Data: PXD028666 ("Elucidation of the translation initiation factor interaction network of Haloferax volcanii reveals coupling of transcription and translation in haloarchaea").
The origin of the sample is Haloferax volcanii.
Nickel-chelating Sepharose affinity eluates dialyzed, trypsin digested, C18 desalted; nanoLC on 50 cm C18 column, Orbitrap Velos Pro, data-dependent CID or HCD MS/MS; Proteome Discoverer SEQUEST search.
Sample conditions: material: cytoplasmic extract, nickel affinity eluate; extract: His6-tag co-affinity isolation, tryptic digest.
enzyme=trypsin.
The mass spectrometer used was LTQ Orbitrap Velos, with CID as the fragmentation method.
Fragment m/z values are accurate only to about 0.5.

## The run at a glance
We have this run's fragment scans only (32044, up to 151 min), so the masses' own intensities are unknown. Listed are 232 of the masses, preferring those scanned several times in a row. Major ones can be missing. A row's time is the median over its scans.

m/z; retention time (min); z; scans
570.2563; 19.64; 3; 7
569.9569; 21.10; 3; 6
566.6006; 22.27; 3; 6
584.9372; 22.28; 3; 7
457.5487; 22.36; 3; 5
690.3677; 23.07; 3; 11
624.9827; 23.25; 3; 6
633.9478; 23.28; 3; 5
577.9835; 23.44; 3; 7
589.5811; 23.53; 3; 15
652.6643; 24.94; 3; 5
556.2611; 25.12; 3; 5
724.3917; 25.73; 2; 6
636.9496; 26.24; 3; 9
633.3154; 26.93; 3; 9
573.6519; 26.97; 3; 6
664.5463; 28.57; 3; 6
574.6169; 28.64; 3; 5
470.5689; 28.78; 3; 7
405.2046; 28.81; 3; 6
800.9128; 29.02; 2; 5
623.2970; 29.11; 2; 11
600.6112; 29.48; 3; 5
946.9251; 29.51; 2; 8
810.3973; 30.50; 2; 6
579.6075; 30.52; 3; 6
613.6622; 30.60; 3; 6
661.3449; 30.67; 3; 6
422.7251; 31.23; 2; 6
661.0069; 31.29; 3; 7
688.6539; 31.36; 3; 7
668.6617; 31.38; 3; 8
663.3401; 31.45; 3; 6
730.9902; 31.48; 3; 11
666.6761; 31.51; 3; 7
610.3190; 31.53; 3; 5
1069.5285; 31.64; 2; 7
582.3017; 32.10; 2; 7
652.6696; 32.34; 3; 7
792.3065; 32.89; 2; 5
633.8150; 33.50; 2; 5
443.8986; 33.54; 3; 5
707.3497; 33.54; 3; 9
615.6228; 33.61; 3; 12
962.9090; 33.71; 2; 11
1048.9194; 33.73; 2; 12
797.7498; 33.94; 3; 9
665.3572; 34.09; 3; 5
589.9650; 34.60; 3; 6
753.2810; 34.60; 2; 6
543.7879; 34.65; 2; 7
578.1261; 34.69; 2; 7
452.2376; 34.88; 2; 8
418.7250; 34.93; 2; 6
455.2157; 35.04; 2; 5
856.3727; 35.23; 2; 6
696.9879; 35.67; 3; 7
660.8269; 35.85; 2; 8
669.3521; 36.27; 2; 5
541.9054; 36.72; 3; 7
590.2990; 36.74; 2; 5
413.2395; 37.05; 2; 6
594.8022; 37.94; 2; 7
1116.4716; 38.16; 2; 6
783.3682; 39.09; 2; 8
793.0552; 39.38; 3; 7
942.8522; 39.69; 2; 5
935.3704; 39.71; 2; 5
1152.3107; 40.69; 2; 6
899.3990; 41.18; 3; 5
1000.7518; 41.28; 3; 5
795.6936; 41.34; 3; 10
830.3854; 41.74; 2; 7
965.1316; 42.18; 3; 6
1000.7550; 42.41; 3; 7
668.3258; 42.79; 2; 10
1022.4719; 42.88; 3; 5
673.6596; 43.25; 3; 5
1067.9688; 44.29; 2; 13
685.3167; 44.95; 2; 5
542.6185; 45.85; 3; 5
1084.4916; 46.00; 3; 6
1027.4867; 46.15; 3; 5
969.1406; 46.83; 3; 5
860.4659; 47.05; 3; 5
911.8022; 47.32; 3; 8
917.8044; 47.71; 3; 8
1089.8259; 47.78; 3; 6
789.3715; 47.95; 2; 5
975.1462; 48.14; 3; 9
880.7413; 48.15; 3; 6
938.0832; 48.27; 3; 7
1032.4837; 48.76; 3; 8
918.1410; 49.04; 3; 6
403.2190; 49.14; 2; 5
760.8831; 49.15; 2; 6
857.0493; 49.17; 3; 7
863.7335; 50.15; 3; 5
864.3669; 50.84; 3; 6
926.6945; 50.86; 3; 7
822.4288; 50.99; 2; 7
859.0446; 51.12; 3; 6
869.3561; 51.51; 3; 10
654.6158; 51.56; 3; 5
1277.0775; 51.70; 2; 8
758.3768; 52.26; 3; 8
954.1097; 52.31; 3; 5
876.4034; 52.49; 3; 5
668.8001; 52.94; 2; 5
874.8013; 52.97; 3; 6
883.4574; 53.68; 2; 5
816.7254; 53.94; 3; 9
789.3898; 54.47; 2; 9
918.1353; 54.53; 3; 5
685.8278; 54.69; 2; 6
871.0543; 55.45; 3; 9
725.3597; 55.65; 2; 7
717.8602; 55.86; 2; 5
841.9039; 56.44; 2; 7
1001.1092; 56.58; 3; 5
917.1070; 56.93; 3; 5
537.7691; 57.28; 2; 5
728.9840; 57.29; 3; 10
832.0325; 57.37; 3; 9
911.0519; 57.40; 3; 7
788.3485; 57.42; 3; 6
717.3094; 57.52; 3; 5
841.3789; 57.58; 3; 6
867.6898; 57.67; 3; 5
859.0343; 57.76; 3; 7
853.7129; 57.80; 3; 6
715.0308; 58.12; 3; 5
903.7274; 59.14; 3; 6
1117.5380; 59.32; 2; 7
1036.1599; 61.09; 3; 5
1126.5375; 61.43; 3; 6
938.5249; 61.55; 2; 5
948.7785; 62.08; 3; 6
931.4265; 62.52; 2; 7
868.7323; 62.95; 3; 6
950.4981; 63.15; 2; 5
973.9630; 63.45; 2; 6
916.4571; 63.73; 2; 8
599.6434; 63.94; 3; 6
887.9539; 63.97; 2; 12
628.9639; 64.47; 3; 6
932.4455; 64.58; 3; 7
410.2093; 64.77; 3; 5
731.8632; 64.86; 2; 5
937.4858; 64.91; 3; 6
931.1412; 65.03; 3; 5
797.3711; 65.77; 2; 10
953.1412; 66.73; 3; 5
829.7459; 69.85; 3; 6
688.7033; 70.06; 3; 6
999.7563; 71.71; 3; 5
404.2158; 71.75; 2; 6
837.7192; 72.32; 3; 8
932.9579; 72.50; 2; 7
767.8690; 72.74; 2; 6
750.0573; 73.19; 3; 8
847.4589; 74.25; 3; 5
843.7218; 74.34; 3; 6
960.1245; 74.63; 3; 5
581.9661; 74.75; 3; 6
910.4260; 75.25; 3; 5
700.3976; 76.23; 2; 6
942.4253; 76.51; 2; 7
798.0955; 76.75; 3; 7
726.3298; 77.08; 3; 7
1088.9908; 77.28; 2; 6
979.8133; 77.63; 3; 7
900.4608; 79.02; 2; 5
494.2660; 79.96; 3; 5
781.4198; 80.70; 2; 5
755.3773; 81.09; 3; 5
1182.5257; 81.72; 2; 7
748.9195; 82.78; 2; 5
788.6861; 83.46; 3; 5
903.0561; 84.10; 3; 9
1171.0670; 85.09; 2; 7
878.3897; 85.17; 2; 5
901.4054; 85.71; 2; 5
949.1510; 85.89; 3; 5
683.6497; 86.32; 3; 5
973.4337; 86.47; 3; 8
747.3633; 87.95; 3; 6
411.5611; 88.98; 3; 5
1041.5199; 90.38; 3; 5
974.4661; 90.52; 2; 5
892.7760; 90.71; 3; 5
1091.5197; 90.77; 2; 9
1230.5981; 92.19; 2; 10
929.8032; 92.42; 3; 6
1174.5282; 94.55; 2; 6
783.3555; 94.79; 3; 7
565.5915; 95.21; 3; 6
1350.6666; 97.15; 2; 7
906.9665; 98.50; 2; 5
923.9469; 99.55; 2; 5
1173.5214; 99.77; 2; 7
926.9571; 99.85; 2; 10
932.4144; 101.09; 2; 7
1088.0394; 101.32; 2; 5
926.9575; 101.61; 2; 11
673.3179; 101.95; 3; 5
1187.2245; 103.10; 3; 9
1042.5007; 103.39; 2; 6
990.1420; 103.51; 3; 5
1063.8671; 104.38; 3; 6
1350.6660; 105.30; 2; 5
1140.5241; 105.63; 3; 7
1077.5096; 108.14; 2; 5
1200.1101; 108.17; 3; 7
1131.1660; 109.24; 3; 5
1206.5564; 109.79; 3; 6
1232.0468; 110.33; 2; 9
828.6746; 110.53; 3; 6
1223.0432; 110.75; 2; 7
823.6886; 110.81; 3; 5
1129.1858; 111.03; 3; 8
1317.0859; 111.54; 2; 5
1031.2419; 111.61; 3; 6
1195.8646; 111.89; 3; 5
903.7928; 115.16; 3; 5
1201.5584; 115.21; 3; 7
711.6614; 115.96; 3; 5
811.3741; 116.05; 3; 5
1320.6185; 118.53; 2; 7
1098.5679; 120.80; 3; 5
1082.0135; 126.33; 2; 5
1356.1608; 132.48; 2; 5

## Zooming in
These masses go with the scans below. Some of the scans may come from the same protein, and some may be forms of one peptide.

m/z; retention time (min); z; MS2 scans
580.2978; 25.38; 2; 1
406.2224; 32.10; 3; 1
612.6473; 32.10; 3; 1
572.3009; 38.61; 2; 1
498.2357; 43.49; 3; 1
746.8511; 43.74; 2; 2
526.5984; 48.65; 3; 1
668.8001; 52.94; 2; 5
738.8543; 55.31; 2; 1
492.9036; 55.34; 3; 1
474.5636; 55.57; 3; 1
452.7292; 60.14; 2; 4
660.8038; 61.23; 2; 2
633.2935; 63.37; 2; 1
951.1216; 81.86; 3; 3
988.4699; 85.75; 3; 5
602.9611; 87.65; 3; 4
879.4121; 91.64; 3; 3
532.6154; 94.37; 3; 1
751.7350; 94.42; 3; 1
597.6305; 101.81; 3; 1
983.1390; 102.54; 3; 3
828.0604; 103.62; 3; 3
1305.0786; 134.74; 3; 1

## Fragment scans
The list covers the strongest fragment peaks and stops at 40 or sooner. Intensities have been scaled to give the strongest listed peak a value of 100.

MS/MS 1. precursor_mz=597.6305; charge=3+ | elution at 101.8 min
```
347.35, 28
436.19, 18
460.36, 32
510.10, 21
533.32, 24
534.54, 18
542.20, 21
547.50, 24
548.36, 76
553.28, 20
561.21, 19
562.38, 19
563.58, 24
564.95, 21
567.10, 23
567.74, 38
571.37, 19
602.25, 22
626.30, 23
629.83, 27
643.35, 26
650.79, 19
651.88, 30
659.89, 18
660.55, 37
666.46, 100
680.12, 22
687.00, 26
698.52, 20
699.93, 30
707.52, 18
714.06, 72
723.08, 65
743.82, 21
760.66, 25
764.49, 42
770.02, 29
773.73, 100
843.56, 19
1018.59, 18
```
Best match: HSIMAGYEELAELTAR, probability 90%
From: tRNA 2-thiolation protein NcsA (ncsA, D4GSH6)
Identified fragments: {"347.35": "y3 +TAR", "460.36": "y4 +L", "660.55": "y6 +AE", "760.66": "b7", "1018.59": "b9 +EE", "510.10": "b9^2", "602.25": "b11^2 +LA", "666.46": "b12^2 +E", "723.08": "b13^2 +L", "714.06": "b13-H2O^2", "764.49": "b14-H2O^2", "773.73": "y7 or b14^2"}

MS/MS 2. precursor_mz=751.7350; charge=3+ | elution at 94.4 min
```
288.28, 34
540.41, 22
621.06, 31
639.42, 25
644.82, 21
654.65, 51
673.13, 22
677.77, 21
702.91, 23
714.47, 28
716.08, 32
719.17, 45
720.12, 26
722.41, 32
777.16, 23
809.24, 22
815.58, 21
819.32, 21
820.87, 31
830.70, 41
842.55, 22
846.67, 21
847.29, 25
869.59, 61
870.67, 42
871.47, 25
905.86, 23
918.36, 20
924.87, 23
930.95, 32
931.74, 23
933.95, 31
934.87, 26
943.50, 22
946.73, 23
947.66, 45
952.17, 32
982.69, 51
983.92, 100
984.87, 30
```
Best match: VSVTGSKGVMPEVIETVHDLR, probability 99%
From: A-type ATP synthase subunit I (FQA18_05205, A0A6C0UN68)
Identified fragments: {"288.28": "y2 +LR", "540.41": "y4 +HD", "639.42": "y5 +V", "869.59": "y7 +ET", "982.69": "y8 +I", "654.65": "y11^2 +PEV", "905.86": "y16^2", "933.95": "y17^2 +G", "815.58": "b9", "946.73": "b10 +M", "983.92": "b19^2", "870.67": "y7 M+1"}

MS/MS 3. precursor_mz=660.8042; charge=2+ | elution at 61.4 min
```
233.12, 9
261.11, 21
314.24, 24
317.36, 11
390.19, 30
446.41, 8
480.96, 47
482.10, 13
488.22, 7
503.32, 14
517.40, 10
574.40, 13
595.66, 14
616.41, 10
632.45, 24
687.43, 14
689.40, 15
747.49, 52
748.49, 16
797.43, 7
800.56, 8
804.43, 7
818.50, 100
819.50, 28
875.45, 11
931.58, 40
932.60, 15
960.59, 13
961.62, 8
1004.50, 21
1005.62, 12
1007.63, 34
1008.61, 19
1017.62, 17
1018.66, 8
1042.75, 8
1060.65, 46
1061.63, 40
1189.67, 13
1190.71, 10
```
Best match: MEELADDAEGKI, probability 99%
From: Metal-binding protein (FQA18_15175, A0A558G7V1)
Identified fragments: {"317.36": "y3 +GKI", "446.41": "y4 +E", "517.40": "y5 +A", "632.45": "y6 +D", "747.49": "y7 +D", "818.50": "y8 +A", "931.58": "y9 +L", "1060.65": "y10 +E", "1189.67": "y11 +E", "261.11": "b2 +ME", "390.19": "b3 +E", "503.32": "b4 +L", "574.40": "b5 +A", "689.40": "b6 +D", "804.43": "b7 +D", "875.45": "b8 +A", "1004.50": "b9 +E", "800.56": "y8-H2O", "1042.75": "y10-H2O", "233.12": "a2", "595.66": "y11^2 or b11^2", "748.49": "y7 M+1", "819.50": "y8 M+1", "932.60": "y9 M+1", "1005.62": "b9 M+1", "1061.63": "y10 M+1", "1190.71": "y11 M+1"}

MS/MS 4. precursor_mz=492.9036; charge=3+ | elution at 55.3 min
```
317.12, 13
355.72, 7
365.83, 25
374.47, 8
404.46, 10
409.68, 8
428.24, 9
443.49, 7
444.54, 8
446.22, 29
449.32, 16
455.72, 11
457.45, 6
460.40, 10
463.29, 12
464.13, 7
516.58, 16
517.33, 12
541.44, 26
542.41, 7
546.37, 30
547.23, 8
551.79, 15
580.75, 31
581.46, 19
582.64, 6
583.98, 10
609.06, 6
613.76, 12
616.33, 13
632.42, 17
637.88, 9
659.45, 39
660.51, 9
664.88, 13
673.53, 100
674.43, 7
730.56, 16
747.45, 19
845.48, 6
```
Relative to scan 3, this peptide measures about 156.10 Da heavier. Recurring here: that scan's y4, y6 and y7. Moved by the same mass: scan 3's b3 to 546.37 (b4 here), b4 to 659.45 (b5 here), b5 to 730.56 (b6 here), b6 to 845.48 (b7 here).
Best match: RMEELADDAEGKI, probability 99%
From: Metal-binding protein (FQA18_15175, A0A558G7V1)
Identified fragments: {"446.22": "y4", "632.42": "y6 +DA", "747.45": "y7 +D", "374.47": "y7^2", "409.68": "y8^2 +A", "546.37": "b4", "659.45": "b5 +L", "730.56": "b6 +A", "845.48": "b7 +D", "516.58": "b9^2 +DA", "580.75": "b10^2 +E", "673.53": "b12^2 +GK", "457.45": "y9-H2O^2", "547.23": "b4 M+1", "660.51": "b5 M+1"}

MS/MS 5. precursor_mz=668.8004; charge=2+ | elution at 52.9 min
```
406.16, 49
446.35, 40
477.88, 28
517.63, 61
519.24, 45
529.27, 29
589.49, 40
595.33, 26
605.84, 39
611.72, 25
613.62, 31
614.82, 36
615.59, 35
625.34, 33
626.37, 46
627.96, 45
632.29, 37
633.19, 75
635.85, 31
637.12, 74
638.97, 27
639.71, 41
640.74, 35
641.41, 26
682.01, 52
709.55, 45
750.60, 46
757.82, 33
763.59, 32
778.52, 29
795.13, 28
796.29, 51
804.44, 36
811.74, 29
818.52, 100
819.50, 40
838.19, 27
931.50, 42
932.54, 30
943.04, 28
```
Relative to scan 3, the neutral mass is about 15.99 Da heavier. The peaks in common include that scan's y4, y6, y8 and y9. Shifted by that mass: scan 3's b3 to 406.16, b4 to 519.24.
Best match: M[Oxidation]EELADDAEGKI, probability 99%
From: Metal-binding protein (FQA18_15175, A0A558G7V1)
Identified fragments: {"446.35": "y4", "632.29": "y6 +DA", "818.52": "y8 +AD", "931.50": "y9 +L", "595.33": "y11^2 +EE", "406.16": "b3 +M[Oxidation]EE", "519.24": "b4 +L", "819.50": "y8 M+1", "932.54": "y9 M+1"}

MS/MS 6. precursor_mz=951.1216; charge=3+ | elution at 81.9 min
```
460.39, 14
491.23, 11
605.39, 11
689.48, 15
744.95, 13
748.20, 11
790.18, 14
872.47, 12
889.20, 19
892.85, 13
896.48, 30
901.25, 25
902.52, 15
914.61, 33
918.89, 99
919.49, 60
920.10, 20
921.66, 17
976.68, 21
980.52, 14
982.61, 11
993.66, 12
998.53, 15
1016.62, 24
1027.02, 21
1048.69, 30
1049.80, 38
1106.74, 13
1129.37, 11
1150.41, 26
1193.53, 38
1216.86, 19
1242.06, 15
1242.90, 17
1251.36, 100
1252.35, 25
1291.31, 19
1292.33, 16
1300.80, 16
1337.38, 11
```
Best match: DHVDSSLFDPYDELAVEPSHVHKSK, probability 90%
From: Metal-binding protein (FQA18_15175, A0A558G7V1)
Identified fragments: {"919.49": "y8", "460.39": "y8^2", "1048.69": "y9 +E", "918.89": "y16^2", "1049.80": "y18^2 +FD", "1193.53": "y21^2 +SSL", "1016.62": "b9", "1291.31": "y23-H2O^2", "998.53": "b9-H2O"}

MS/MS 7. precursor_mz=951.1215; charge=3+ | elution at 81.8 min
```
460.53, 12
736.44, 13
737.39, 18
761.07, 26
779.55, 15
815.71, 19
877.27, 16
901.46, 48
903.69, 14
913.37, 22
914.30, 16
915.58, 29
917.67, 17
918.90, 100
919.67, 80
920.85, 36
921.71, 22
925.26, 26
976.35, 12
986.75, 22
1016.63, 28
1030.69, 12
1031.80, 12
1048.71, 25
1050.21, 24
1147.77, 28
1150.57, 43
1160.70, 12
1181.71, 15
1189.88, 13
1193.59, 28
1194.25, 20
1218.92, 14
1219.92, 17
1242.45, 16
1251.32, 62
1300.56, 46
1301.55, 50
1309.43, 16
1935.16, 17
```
The same precursor as scan 6 and at about the same time. Recurring here: scan 6's b9, y8, y8^2, y9, y16^2 and y21^2.
Best match: DHVDSSLFDPYDELAVEPSHVHKSK, probability 90%
From: Metal-binding protein (FQA18_15175, A0A558G7V1)
Identified fragments: {"919.67": "y8", "460.53": "y8^2", "1048.71": "y9 +E", "1147.77": "y10 +V", "1218.92": "y11 +A", "918.90": "y16^2", "976.35": "y17^2 +D", "1193.59": "y21^2", "1300.56": "y23^2 +VD", "901.46": "b8", "1016.63": "b9 +D", "761.07": "b13^2", "1030.69": "y9-H2O", "736.44": "b7-H2O", "920.85": "y8 M+1"}

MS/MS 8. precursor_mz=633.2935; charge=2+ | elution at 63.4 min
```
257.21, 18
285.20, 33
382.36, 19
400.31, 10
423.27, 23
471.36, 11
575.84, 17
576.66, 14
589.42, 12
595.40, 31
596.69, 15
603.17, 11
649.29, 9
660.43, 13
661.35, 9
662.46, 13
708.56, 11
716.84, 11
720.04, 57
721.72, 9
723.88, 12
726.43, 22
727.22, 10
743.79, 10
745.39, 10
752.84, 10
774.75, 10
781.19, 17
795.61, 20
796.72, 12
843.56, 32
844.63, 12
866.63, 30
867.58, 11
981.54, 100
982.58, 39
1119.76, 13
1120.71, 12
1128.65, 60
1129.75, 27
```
Best match: HFDASIGDFEK, probability 99%
From: tRNA 2-thiolation protein NcsA (ncsA, D4GSH6)
Identified fragments: {"423.27": "y3 +FEK", "595.40": "y5 +GD", "708.56": "y6 +I", "795.61": "y7 +S", "866.63": "y8 +A", "981.54": "y9 +D", "1128.65": "y10 +F", "285.20": "b2 +HF", "400.31": "b3 +D", "471.36": "b4 +A", "843.56": "b8", "1119.76": "b10 +FE", "382.36": "b3-H2O", "257.21": "a2", "796.72": "y7 M+1", "844.63": "b8 M+1", "867.58": "y8 M+1", "982.58": "y9 M+1", "1129.75": "y10 M+1"}

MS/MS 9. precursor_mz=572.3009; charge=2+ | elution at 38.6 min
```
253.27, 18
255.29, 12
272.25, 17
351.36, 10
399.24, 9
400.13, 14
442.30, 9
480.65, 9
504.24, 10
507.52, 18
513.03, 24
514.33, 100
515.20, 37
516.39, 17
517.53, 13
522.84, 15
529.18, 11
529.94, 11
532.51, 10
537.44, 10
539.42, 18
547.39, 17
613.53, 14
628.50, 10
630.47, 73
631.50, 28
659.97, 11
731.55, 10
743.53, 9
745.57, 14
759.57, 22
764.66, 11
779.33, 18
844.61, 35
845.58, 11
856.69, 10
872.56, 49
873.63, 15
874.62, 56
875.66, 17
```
Best match: IREDNMLPR, probability 99%
From: tRNA 2-thiolation protein NcsA (ncsA, D4GSH6)
Identified fragments: {"272.25": "y2 +PR", "516.39": "y4 +ML", "630.47": "y5 +N", "745.57": "y6 +D", "874.62": "y7 +E", "399.24": "b3 +IRE", "514.33": "b4 +D", "628.50": "b5 +N", "759.57": "b6 +M", "872.56": "b7 +L", "255.29": "y2-NH3", "253.27": "b2-NH3", "515.20": "b4 M+1", "631.50": "y5 M+1", "873.63": "b7 M+1", "875.66": "y7 M+1"}

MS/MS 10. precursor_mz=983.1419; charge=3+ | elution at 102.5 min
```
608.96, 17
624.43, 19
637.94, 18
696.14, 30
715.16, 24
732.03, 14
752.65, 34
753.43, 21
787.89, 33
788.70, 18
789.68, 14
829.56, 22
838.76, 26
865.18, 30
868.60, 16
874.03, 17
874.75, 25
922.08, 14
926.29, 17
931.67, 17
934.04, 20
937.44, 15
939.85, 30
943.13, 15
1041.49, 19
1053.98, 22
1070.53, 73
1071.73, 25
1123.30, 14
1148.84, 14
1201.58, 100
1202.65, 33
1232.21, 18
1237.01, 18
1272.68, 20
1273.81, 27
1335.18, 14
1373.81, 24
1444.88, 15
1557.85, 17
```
Best match: SEHKHAVFVLGNALATAMSDDEFSSAGR, probability 90%
From: Metal-binding protein (FQA18_15175, A0A558G7V1)
Identified fragments: {"624.43": "y6", "753.43": "y7 +E", "868.60": "y8 +D", "1070.53": "y10 +SD", "1201.58": "y11 +M", "1272.68": "y12 +A", "1557.85": "y15 +LAT", "1148.84": "b10", "696.14": "b13^2 +GNA", "752.65": "b14^2 +L", "787.89": "b15^2 +A", "838.76": "b16^2 +T", "874.03": "b17^2 +A", "939.85": "b18^2 +M", "829.56": "b16-H2O^2", "865.18": "b17-H2O^2", "1373.81": "b13-NH3 or y13", "1071.73": "y10 M+1", "1202.65": "y11 M+1"}

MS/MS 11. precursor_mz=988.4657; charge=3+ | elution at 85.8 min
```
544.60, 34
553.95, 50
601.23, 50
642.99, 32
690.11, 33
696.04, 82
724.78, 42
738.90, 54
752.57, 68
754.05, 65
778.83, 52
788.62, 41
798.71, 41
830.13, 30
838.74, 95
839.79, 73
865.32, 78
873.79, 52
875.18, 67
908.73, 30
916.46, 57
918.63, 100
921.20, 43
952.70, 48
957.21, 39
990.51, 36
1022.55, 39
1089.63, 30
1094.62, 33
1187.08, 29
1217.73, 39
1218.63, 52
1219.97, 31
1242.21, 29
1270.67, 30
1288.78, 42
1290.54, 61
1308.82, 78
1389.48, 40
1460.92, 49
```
Against scan 10, the neutral mass is about 15.97 Da heavier. The peaks in common include scan 10's b14^2 and b16^2. Shifted by that mass: scan 10's y11 to 1217.73, y12 to 1288.78.
Best match: SEHKHAVFVLGNALATAM[Oxidation]SDDEFSSAGR, probability 90%
From: Metal-binding protein (FQA18_15175, A0A558G7V1)
Identified fragments: {"1217.73": "y11", "1288.78": "y12 +A", "1460.92": "y14 +AT", "908.73": "y18^2", "752.57": "b14^2", "838.74": "b16^2 +AT", "1270.67": "y12-H2O"}

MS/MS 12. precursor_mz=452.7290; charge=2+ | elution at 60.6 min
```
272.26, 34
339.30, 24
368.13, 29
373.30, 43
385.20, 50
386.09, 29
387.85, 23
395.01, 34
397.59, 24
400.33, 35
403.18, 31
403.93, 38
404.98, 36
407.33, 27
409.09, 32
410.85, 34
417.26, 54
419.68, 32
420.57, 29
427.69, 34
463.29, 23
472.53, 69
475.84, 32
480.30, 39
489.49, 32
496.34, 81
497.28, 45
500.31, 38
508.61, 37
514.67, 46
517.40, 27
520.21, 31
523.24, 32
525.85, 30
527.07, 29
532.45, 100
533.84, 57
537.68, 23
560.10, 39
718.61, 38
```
Best match: DAGEFIPR, probability 99%
From: tRNA 2-thiolation protein NcsA (ncsA, D4GSH6)
Identified fragments: {"272.26": "y2 +PR", "385.20": "y3 +I", "532.45": "y4 +F", "718.61": "y6 +GE", "373.30": "b4", "520.21": "b5 +F"}

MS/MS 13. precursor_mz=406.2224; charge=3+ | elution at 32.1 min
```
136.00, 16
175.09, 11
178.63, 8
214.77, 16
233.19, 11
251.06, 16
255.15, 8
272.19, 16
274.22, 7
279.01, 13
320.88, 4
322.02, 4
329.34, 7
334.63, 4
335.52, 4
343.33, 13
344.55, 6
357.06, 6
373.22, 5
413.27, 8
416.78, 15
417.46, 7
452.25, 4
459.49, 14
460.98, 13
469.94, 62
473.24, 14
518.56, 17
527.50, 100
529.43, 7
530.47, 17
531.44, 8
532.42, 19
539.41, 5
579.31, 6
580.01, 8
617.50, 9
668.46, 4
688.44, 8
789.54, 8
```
Best match: RRDAGEFIPR, probability 99%
From: tRNA 2-thiolation protein NcsA (ncsA, D4GSH6)
Identified fragments: {"175.09": "y1 +R", "272.19": "y2 +P", "532.42": "y4 +FI", "789.54": "y7 +AGE", "214.77": "b3^2 +RRD", "279.01": "b5^2 +AG", "343.33": "b6^2 +E", "416.78": "b7^2 +F", "473.24": "b8^2 +I", "255.15": "y2-NH3", "539.41": "b5-NH3"}

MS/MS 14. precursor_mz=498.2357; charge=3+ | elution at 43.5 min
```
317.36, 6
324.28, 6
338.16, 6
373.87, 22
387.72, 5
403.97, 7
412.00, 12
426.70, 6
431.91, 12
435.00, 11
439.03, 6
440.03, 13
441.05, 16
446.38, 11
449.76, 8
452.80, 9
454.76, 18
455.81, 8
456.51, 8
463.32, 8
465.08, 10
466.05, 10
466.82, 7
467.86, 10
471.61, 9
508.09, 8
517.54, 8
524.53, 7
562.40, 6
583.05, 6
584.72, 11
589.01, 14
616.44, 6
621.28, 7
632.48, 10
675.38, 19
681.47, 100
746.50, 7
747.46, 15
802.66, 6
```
Relative to scan 4, this peptide measures about 16.00 Da heavier. The peaks in common include scan 4's y4, y6 and y7. Moved by the same mass, divided by the ion's charge: that scan's b4 to 562.40, b5 to 675.38, b6 to 746.50, b9^2 to 524.53, b10^2 to 589.01.
Best match: RM[Oxidation]EELADDAEGKI, probability 99%
From: Metal-binding protein (FQA18_15175, A0A558G7V1)
Identified fragments: {"317.36": "y3 +GKI", "446.38": "y4 +E", "517.54": "y5 +A", "632.48": "y6 +D", "747.46": "y7 +D", "562.40": "b4", "675.38": "b5 +L", "746.50": "b6 +A", "373.87": "b6^2", "524.53": "b9^2 +DDA", "589.01": "b10^2 +E", "681.47": "b12^2 +GK"}

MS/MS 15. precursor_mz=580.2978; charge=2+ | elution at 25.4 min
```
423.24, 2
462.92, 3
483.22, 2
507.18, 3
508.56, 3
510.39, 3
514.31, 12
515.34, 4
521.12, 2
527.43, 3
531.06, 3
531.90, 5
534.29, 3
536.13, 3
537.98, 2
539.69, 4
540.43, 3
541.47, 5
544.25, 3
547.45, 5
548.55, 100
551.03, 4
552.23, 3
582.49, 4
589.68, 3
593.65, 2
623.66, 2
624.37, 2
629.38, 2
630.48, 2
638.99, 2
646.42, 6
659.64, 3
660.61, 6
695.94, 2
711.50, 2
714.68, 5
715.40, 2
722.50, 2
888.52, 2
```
Compared with scan 9, the neutral mass is about 15.99 Da heavier. The peaks in common include scan 9's b4. Moved by the same mass: that scan's b7 to 888.52, y5 to 646.42.
Best match: IREDNM[Oxidation]LPR, probability 90%
From: tRNA 2-thiolation protein NcsA (ncsA, D4GSH6)
Identified fragments: {"646.42": "y5", "514.31": "b4", "888.52": "b7 +NM[Oxidation]L"}

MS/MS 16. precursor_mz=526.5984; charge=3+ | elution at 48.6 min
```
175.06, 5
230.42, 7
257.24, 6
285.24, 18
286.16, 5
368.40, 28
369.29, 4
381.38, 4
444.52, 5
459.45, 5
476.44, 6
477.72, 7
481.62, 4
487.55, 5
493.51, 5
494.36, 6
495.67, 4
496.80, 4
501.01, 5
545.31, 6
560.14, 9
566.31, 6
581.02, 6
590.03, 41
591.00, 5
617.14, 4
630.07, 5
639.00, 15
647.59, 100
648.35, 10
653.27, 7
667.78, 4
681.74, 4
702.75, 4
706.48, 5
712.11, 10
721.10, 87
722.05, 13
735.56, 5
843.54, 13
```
Compared with scan 8, this peptide measures about 312.20 Da heavier. Shared peaks include scan 8's b2 and b8. Shifted by that mass: scan 8's y3 to 735.56 (y5 here).
Best match: HFDASIGDFEKRR, probability 99%
From: tRNA 2-thiolation protein NcsA (ncsA, D4GSH6)
Identified fragments: {"459.45": "y3 +KRR", "735.56": "y5 +FE", "368.40": "y5^2", "590.03": "y10^2", "647.59": "y11^2 +D", "721.10": "y12^2 +F", "285.24": "b2 +HF", "843.54": "b8", "560.14": "b10^2 +FE", "712.11": "y12-H2O^2", "257.24": "a2"}

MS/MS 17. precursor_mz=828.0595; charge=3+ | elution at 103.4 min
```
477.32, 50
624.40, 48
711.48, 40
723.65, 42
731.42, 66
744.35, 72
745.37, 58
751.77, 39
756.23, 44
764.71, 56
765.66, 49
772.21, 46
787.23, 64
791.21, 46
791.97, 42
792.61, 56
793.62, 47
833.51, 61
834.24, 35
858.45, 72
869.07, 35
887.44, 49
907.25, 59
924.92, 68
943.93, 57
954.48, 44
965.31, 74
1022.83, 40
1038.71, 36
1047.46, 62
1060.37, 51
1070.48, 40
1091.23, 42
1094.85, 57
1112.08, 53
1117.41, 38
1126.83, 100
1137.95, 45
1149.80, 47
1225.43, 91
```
Best match: HAVFVLGNALATAM[Oxidation]SDDEFSSAGR, probability 90%
From: Metal-binding protein (FQA18_15175, A0A558G7V1)
Identified fragments: {"477.32": "y5", "624.40": "y6 +F", "1070.48": "y10", "787.23": "y15^2", "965.31": "y19^2", "1137.95": "y22^2 +VFV", "1047.46": "b20^2"}

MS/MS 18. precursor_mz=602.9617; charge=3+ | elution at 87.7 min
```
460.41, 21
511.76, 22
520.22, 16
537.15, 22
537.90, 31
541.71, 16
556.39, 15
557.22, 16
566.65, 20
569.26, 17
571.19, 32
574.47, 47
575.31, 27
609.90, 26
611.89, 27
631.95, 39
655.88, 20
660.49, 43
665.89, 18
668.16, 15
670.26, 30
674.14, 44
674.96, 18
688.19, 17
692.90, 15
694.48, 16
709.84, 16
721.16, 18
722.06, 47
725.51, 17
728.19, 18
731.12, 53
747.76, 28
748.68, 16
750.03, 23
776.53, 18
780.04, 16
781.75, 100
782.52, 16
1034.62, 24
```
Compared with scan 1, this peptide measures about 15.99 Da heavier. Shared peaks include that scan's y4 and y6. Moved by the same mass, divided by the ion's charge: that scan's b7 to 776.53, b9 to 1034.62, b11^2 to 609.90, b12^2 to 674.14, b13^2 to 731.12.
Best match: HSIM[Oxidation]AGYEELAELTAR, probability 99%
From: tRNA 2-thiolation protein NcsA (ncsA, D4GSH6)
Identified fragments: {"460.41": "y4", "660.49": "y6 +AE", "556.39": "b5", "776.53": "b7 +GY", "1034.62": "b9 +EE", "574.47": "b10^2 +L", "609.90": "b11^2 +A", "674.14": "b12^2 +E", "731.12": "b13^2 +L", "781.75": "b14^2 +T", "722.06": "b13-H2O^2"}

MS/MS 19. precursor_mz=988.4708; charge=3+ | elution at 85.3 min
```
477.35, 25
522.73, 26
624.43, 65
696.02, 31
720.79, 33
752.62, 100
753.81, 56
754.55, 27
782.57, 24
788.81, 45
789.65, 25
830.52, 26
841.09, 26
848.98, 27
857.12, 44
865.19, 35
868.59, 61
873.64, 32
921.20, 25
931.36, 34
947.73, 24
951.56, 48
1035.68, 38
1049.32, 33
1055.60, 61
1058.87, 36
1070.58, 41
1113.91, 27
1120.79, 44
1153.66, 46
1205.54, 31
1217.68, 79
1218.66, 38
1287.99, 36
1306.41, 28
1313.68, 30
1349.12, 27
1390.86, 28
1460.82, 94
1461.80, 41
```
Same precursor as scan 11. The peaks in common include that scan's b14^2, y11 and y14.
Best match: SEHKHAVFVLGNALATAM[Oxidation]SDDEFSSAGR, probability 90%
From: Metal-binding protein (FQA18_15175, A0A558G7V1)
Identified fragments: {"477.35": "y5", "624.43": "y6 +F", "868.59": "y8 +DE", "1070.58": "y10 +SD", "1217.68": "y11 +M[Oxidation]", "1460.82": "y14 +ATA", "1035.68": "b9", "1390.86": "b13", "696.02": "b13^2", "752.62": "b14^2 +L", "947.73": "b18^2", "1287.99": "b24^2", "1218.66": "y11 M+1", "1461.80": "y14 M+1"}

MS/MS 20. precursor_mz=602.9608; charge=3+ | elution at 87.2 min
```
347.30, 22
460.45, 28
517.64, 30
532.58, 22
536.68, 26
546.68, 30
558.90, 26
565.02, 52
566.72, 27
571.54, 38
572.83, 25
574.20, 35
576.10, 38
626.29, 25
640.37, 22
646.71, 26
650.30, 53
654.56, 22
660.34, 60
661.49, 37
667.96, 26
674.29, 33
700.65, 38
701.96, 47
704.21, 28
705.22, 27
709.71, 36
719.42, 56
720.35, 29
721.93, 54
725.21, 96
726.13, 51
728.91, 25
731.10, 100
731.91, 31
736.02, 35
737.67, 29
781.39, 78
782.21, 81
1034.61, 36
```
Same precursor as scan 18. Shared peaks include scan 18's b9, b10^2, b12^2, b13^2, b14^2, y4 and y6.
Best match: HSIM[Oxidation]AGYEELAELTAR, probability 90%
From: tRNA 2-thiolation protein NcsA (ncsA, D4GSH6)
Identified fragments: {"347.30": "y3 +TAR", "460.45": "y4 +L", "660.34": "y6 +AE", "626.29": "y11^2", "1034.61": "b9", "517.64": "b9^2", "574.20": "b10^2 +L", "674.29": "b12^2 +AE", "731.10": "b13^2 +L", "781.39": "b14^2 +T"}

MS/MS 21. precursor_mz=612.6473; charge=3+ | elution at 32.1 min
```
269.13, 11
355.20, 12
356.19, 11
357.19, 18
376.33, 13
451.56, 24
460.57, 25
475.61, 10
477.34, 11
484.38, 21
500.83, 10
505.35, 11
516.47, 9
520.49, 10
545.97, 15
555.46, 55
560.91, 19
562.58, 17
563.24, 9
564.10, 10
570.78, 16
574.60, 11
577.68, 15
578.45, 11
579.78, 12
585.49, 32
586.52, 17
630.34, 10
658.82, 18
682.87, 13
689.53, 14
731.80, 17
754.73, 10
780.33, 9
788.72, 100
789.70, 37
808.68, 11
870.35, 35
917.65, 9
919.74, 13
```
Best match: unassigned

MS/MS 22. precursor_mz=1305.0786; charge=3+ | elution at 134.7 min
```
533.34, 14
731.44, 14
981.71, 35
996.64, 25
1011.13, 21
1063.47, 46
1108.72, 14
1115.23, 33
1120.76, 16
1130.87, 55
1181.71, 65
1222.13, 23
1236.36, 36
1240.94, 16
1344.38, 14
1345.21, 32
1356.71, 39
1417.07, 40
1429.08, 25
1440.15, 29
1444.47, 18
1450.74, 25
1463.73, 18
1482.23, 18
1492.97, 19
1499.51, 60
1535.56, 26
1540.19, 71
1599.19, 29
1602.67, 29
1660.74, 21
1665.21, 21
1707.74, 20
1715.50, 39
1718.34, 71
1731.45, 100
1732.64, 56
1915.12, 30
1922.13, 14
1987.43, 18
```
Best match: no reliable match

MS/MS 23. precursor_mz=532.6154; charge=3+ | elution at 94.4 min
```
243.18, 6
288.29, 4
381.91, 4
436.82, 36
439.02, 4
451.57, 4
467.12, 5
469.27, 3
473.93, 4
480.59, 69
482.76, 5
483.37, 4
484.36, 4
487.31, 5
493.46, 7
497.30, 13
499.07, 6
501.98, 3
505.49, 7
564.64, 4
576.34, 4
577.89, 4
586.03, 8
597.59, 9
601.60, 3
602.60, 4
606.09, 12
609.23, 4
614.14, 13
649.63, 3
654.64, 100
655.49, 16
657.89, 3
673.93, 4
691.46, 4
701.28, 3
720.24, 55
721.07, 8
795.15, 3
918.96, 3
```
Best match: unknown

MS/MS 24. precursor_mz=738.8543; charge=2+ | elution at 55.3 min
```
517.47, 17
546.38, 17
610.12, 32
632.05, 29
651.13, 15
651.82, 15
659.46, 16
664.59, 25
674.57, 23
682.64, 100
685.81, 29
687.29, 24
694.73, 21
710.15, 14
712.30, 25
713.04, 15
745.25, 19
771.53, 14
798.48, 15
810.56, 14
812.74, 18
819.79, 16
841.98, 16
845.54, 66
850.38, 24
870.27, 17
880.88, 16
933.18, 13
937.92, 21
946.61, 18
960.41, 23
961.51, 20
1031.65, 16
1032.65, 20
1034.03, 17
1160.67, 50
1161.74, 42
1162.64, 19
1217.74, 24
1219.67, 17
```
The same neutral mass as scan 4, in a different charge state and at about the same time. Shared peaks include scan 4's b4, b5 and b7.
Best match: RMEELADDAEGKI, probability 99%
From: Metal-binding protein (FQA18_15175, A0A558G7V1)
Identified fragments: {"517.47": "y5", "546.38": "b4", "659.46": "b5 +L", "845.54": "b7 +AD", "960.41": "b8 +D", "1031.65": "b9 +A", "1160.67": "b10 +E", "1217.74": "b11 +G", "1161.74": "b10 M+1"}

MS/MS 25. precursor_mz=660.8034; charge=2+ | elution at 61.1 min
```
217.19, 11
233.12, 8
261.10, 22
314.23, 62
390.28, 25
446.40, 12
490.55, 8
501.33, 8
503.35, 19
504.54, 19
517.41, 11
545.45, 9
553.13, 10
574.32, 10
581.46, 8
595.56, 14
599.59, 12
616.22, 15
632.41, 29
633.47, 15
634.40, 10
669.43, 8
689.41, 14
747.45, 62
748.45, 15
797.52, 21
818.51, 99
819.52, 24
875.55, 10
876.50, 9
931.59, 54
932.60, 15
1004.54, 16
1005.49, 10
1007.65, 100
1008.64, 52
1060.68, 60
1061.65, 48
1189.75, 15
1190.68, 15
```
The same precursor as scan 3 and at about the same time. Recurring here: scan 3's y4, y5, y6, y7, y8, y9, y10 and y11.
Best match: MEELADDAEGKI, probability 99%
From: Metal-binding protein (FQA18_15175, A0A558G7V1)
Identified fragments: {"446.40": "y4", "517.41": "y5 +A", "632.41": "y6 +D", "747.45": "y7 +D", "818.51": "y8 +A", "931.59": "y9 +L", "1060.68": "y10 +E", "1189.75": "y11 +E", "261.10": "b2 +ME", "390.28": "b3 +E", "503.35": "b4 +L", "574.32": "b5 +A", "689.41": "b6 +D", "875.55": "b8 +DA", "1004.54": "b9 +E", "233.12": "a2", "595.56": "y11^2 or b11^2", "633.47": "y6 M+1", "748.45": "y7 M+1", "819.52": "y8 M+1", "932.60": "y9 M+1", "1005.49": "b9 M+1", "1061.65": "y10 M+1"}

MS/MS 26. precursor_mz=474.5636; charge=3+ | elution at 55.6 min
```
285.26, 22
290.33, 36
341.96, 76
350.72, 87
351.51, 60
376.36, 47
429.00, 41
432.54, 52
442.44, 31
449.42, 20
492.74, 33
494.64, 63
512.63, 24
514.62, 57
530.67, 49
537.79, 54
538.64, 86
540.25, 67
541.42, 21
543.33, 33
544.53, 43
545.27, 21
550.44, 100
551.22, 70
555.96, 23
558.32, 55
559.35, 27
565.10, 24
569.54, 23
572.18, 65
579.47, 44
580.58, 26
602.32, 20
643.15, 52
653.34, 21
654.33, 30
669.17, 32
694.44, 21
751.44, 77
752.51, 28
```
Compared with scan 8, the neutral mass is about 156.10 Da heavier. Recurring here: that scan's b2. Shifted by that mass: scan 8's y3 to 579.47 (y4 here), y5 to 751.44 (y6 here).
Best match: HFDASIGDFEKR, probability 99%
From: tRNA 2-thiolation protein NcsA (ncsA, D4GSH6)
Identified fragments: {"432.54": "y3 +EKR", "579.47": "y4 +F", "694.44": "y5 +D", "751.44": "y6 +G", "376.36": "y6^2", "569.54": "y10^2", "643.15": "y11^2 +F", "285.26": "b2 +HF", "558.32": "b5 +DAS", "653.34": "b6-H2O", "559.35": "b5 M+1", "752.51": "y6 M+1"}

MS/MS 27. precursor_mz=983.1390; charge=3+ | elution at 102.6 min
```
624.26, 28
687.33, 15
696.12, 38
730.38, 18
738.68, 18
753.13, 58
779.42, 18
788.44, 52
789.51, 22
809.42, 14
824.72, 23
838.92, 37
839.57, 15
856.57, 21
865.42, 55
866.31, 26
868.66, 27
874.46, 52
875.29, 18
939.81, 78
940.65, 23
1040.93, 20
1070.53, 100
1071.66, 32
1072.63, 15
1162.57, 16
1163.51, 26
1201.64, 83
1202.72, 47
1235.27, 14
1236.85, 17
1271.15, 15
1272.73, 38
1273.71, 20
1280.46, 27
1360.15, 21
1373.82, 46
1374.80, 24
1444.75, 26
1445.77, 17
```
The same precursor as scan 10 and at about the same time. Shared peaks include scan 10's b16^2, b17^2, b18^2, y6, y8, y10, y11 and y12.
Best match: SEHKHAVFVLGNALATAMSDDEFSSAGR, probability 90%
From: Metal-binding protein (FQA18_15175, A0A558G7V1)
Identified fragments: {"624.26": "y6", "868.66": "y8 +DE", "1070.53": "y10 +SD", "1201.64": "y11 +M", "1272.73": "y12 +A", "1373.82": "y13 +T", "1444.75": "y14 +A", "696.12": "b13^2", "838.92": "b16^2 +LAT", "874.46": "b17^2 +A", "939.81": "b18^2 +M", "1040.93": "b20^2 +SD", "1162.57": "b22^2 +DE", "824.72": "b23^3 +F", "779.42": "y15^2 or b15-H2O^2", "1071.66": "y10 M+1", "1202.72": "y11 M+1", "1273.71": "y12 M+1", "1374.80": "y13 M+1", "1445.77": "y14 M+1"}

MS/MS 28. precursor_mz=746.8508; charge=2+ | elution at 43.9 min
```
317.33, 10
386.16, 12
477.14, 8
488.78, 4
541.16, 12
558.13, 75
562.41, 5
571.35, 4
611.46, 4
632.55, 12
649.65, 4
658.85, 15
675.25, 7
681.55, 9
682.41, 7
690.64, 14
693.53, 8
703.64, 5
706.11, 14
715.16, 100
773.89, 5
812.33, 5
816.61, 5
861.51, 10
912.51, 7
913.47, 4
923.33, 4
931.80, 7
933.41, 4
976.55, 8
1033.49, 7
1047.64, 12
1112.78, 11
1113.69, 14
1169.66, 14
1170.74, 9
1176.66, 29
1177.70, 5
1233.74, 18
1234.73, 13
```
Same neutral mass as scan 14, at another charge and at about the same time. Shared peaks include scan 14's b4, b12^2, y3 and y6.
Best match: RM[Oxidation]EELADDAEGKI, probability 99%
From: Metal-binding protein (FQA18_15175, A0A558G7V1)
Identified fragments: {"317.33": "y3 +GKI", "632.55": "y6 +DAE", "562.41": "b4", "861.51": "b7 +LAD", "976.55": "b8 +D", "1047.64": "b9 +A", "1176.66": "b10 +E", "1233.74": "b11 +G", "681.55": "b12^2 +K", "1177.70": "b10 M+1", "1234.73": "b11 M+1"}

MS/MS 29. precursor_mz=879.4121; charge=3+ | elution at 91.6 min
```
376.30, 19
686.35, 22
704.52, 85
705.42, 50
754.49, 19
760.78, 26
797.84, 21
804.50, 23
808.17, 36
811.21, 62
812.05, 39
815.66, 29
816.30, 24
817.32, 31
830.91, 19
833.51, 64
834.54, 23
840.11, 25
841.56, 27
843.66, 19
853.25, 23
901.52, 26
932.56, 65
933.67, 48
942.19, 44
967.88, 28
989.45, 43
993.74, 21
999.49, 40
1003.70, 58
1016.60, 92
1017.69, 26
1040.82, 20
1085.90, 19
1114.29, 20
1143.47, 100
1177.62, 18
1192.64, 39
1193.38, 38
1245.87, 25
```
Compared with scan 7, the neutral mass is about 215.13 Da lighter. Recurring here: that scan's b8, b9 and b13^2. Shifted by that mass, divided by the ion's charge: scan 7's y8 to 704.52 (y6 here), y9 to 833.51 (y7 here), y10 to 932.56 (y8 here), y11 to 1003.70 (y9 here), y16^2 to 811.21 (y14^2 here).
Best match: DHVDSSLFDPYDELAVEPSHVHK, probability 99%
From: Metal-binding protein (FQA18_15175, A0A558G7V1)
Identified fragments: {"704.52": "y6", "833.51": "y7 +E", "932.56": "y8 +V", "1003.70": "y9 +A", "811.21": "y14^2", "942.19": "y16^2 +FD", "1085.90": "y19^2 +SSL", "1143.47": "y20^2 +D", "1192.64": "y21^2 +V", "841.56": "y22^3 +H", "754.49": "b7", "901.52": "b8 +F", "1016.60": "b9 +D", "760.78": "b13^2", "817.32": "b14^2 +L", "853.25": "b15^2 +A", "830.91": "b22^3", "1245.87": "y11 or b22^2", "705.42": "y6 M+1", "834.54": "y7 M+1", "933.67": "y8 M+1", "1017.69": "b9 M+1"}

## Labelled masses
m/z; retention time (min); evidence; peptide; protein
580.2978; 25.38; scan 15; IREDNM[Oxidation]LPR; ncsA
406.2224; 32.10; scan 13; RRDAGEFIPR; ncsA
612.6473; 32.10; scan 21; no label; -
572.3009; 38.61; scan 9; IREDNMLPR; ncsA
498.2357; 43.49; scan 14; RM[Oxidation]EELADDAEGKI; Metal-binding protein (A0A558G7V1)
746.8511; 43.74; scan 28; RM[Oxidation]EELADDAEGKI; Metal-binding protein (A0A558G7V1)
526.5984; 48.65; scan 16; HFDASIGDFEKRR; ncsA
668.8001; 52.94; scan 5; M[Oxidation]EELADDAEGKI; Metal-binding protein (A0A558G7V1)
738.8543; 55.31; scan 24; RMEELADDAEGKI; Metal-binding protein (A0A558G7V1)
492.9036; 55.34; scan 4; RMEELADDAEGKI; Metal-binding protein (A0A558G7V1)
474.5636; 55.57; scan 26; HFDASIGDFEKR; ncsA
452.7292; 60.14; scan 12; DAGEFIPR; ncsA
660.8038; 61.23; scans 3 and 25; MEELADDAEGKI; Metal-binding protein (A0A558G7V1)
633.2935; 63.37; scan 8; HFDASIGDFEK; ncsA
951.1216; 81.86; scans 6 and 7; DHVDSSLFDPYDELAVEPSHVHKSK; Metal-binding protein (A0A558G7V1)
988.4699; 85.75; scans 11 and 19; SEHKHAVFVLGNALATAM[Oxidation]SDDEFSSAGR; Metal-binding protein (A0A558G7V1)
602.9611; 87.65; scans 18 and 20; HSIM[Oxidation]AGYEELAELTAR; ncsA
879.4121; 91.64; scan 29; DHVDSSLFDPYDELAVEPSHVHK; Metal-binding protein (A0A558G7V1)
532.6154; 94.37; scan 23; no label; -
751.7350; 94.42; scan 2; VSVTGSKGVMPEVIETVHDLR; A-type ATP synthase subunit I (A0A6C0UN68)
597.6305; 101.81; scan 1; HSIMAGYEELAELTAR; ncsA
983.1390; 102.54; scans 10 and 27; SEHKHAVFVLGNALATAMSDDEFSSAGR; Metal-binding protein (A0A558G7V1)
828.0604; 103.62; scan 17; HAVFVLGNALATAM[Oxidation]SDDEFSSAGR; Metal-binding protein (A0A558G7V1)
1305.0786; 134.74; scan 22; no label; -

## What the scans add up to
- Scans 1, 8, 9, 12, 13, 15, 16, 18, 20 and 26: 7 peptides of tRNA 2-thiolation protein NcsA (ncsA, D4GSH6). These scans cover residues 38-46, 194-214 and 269-284 of its 321 residues.
- Scans 3, 4, 5, 6, 7, 10, 11, 14, 17, 19, 24, 25, 27, 28 and 29: 6 peptides of Metal-binding protein (FQA18_15175, A0A558G7V1). These scans cover residues 24-76 and 80-92 of its 92 residues.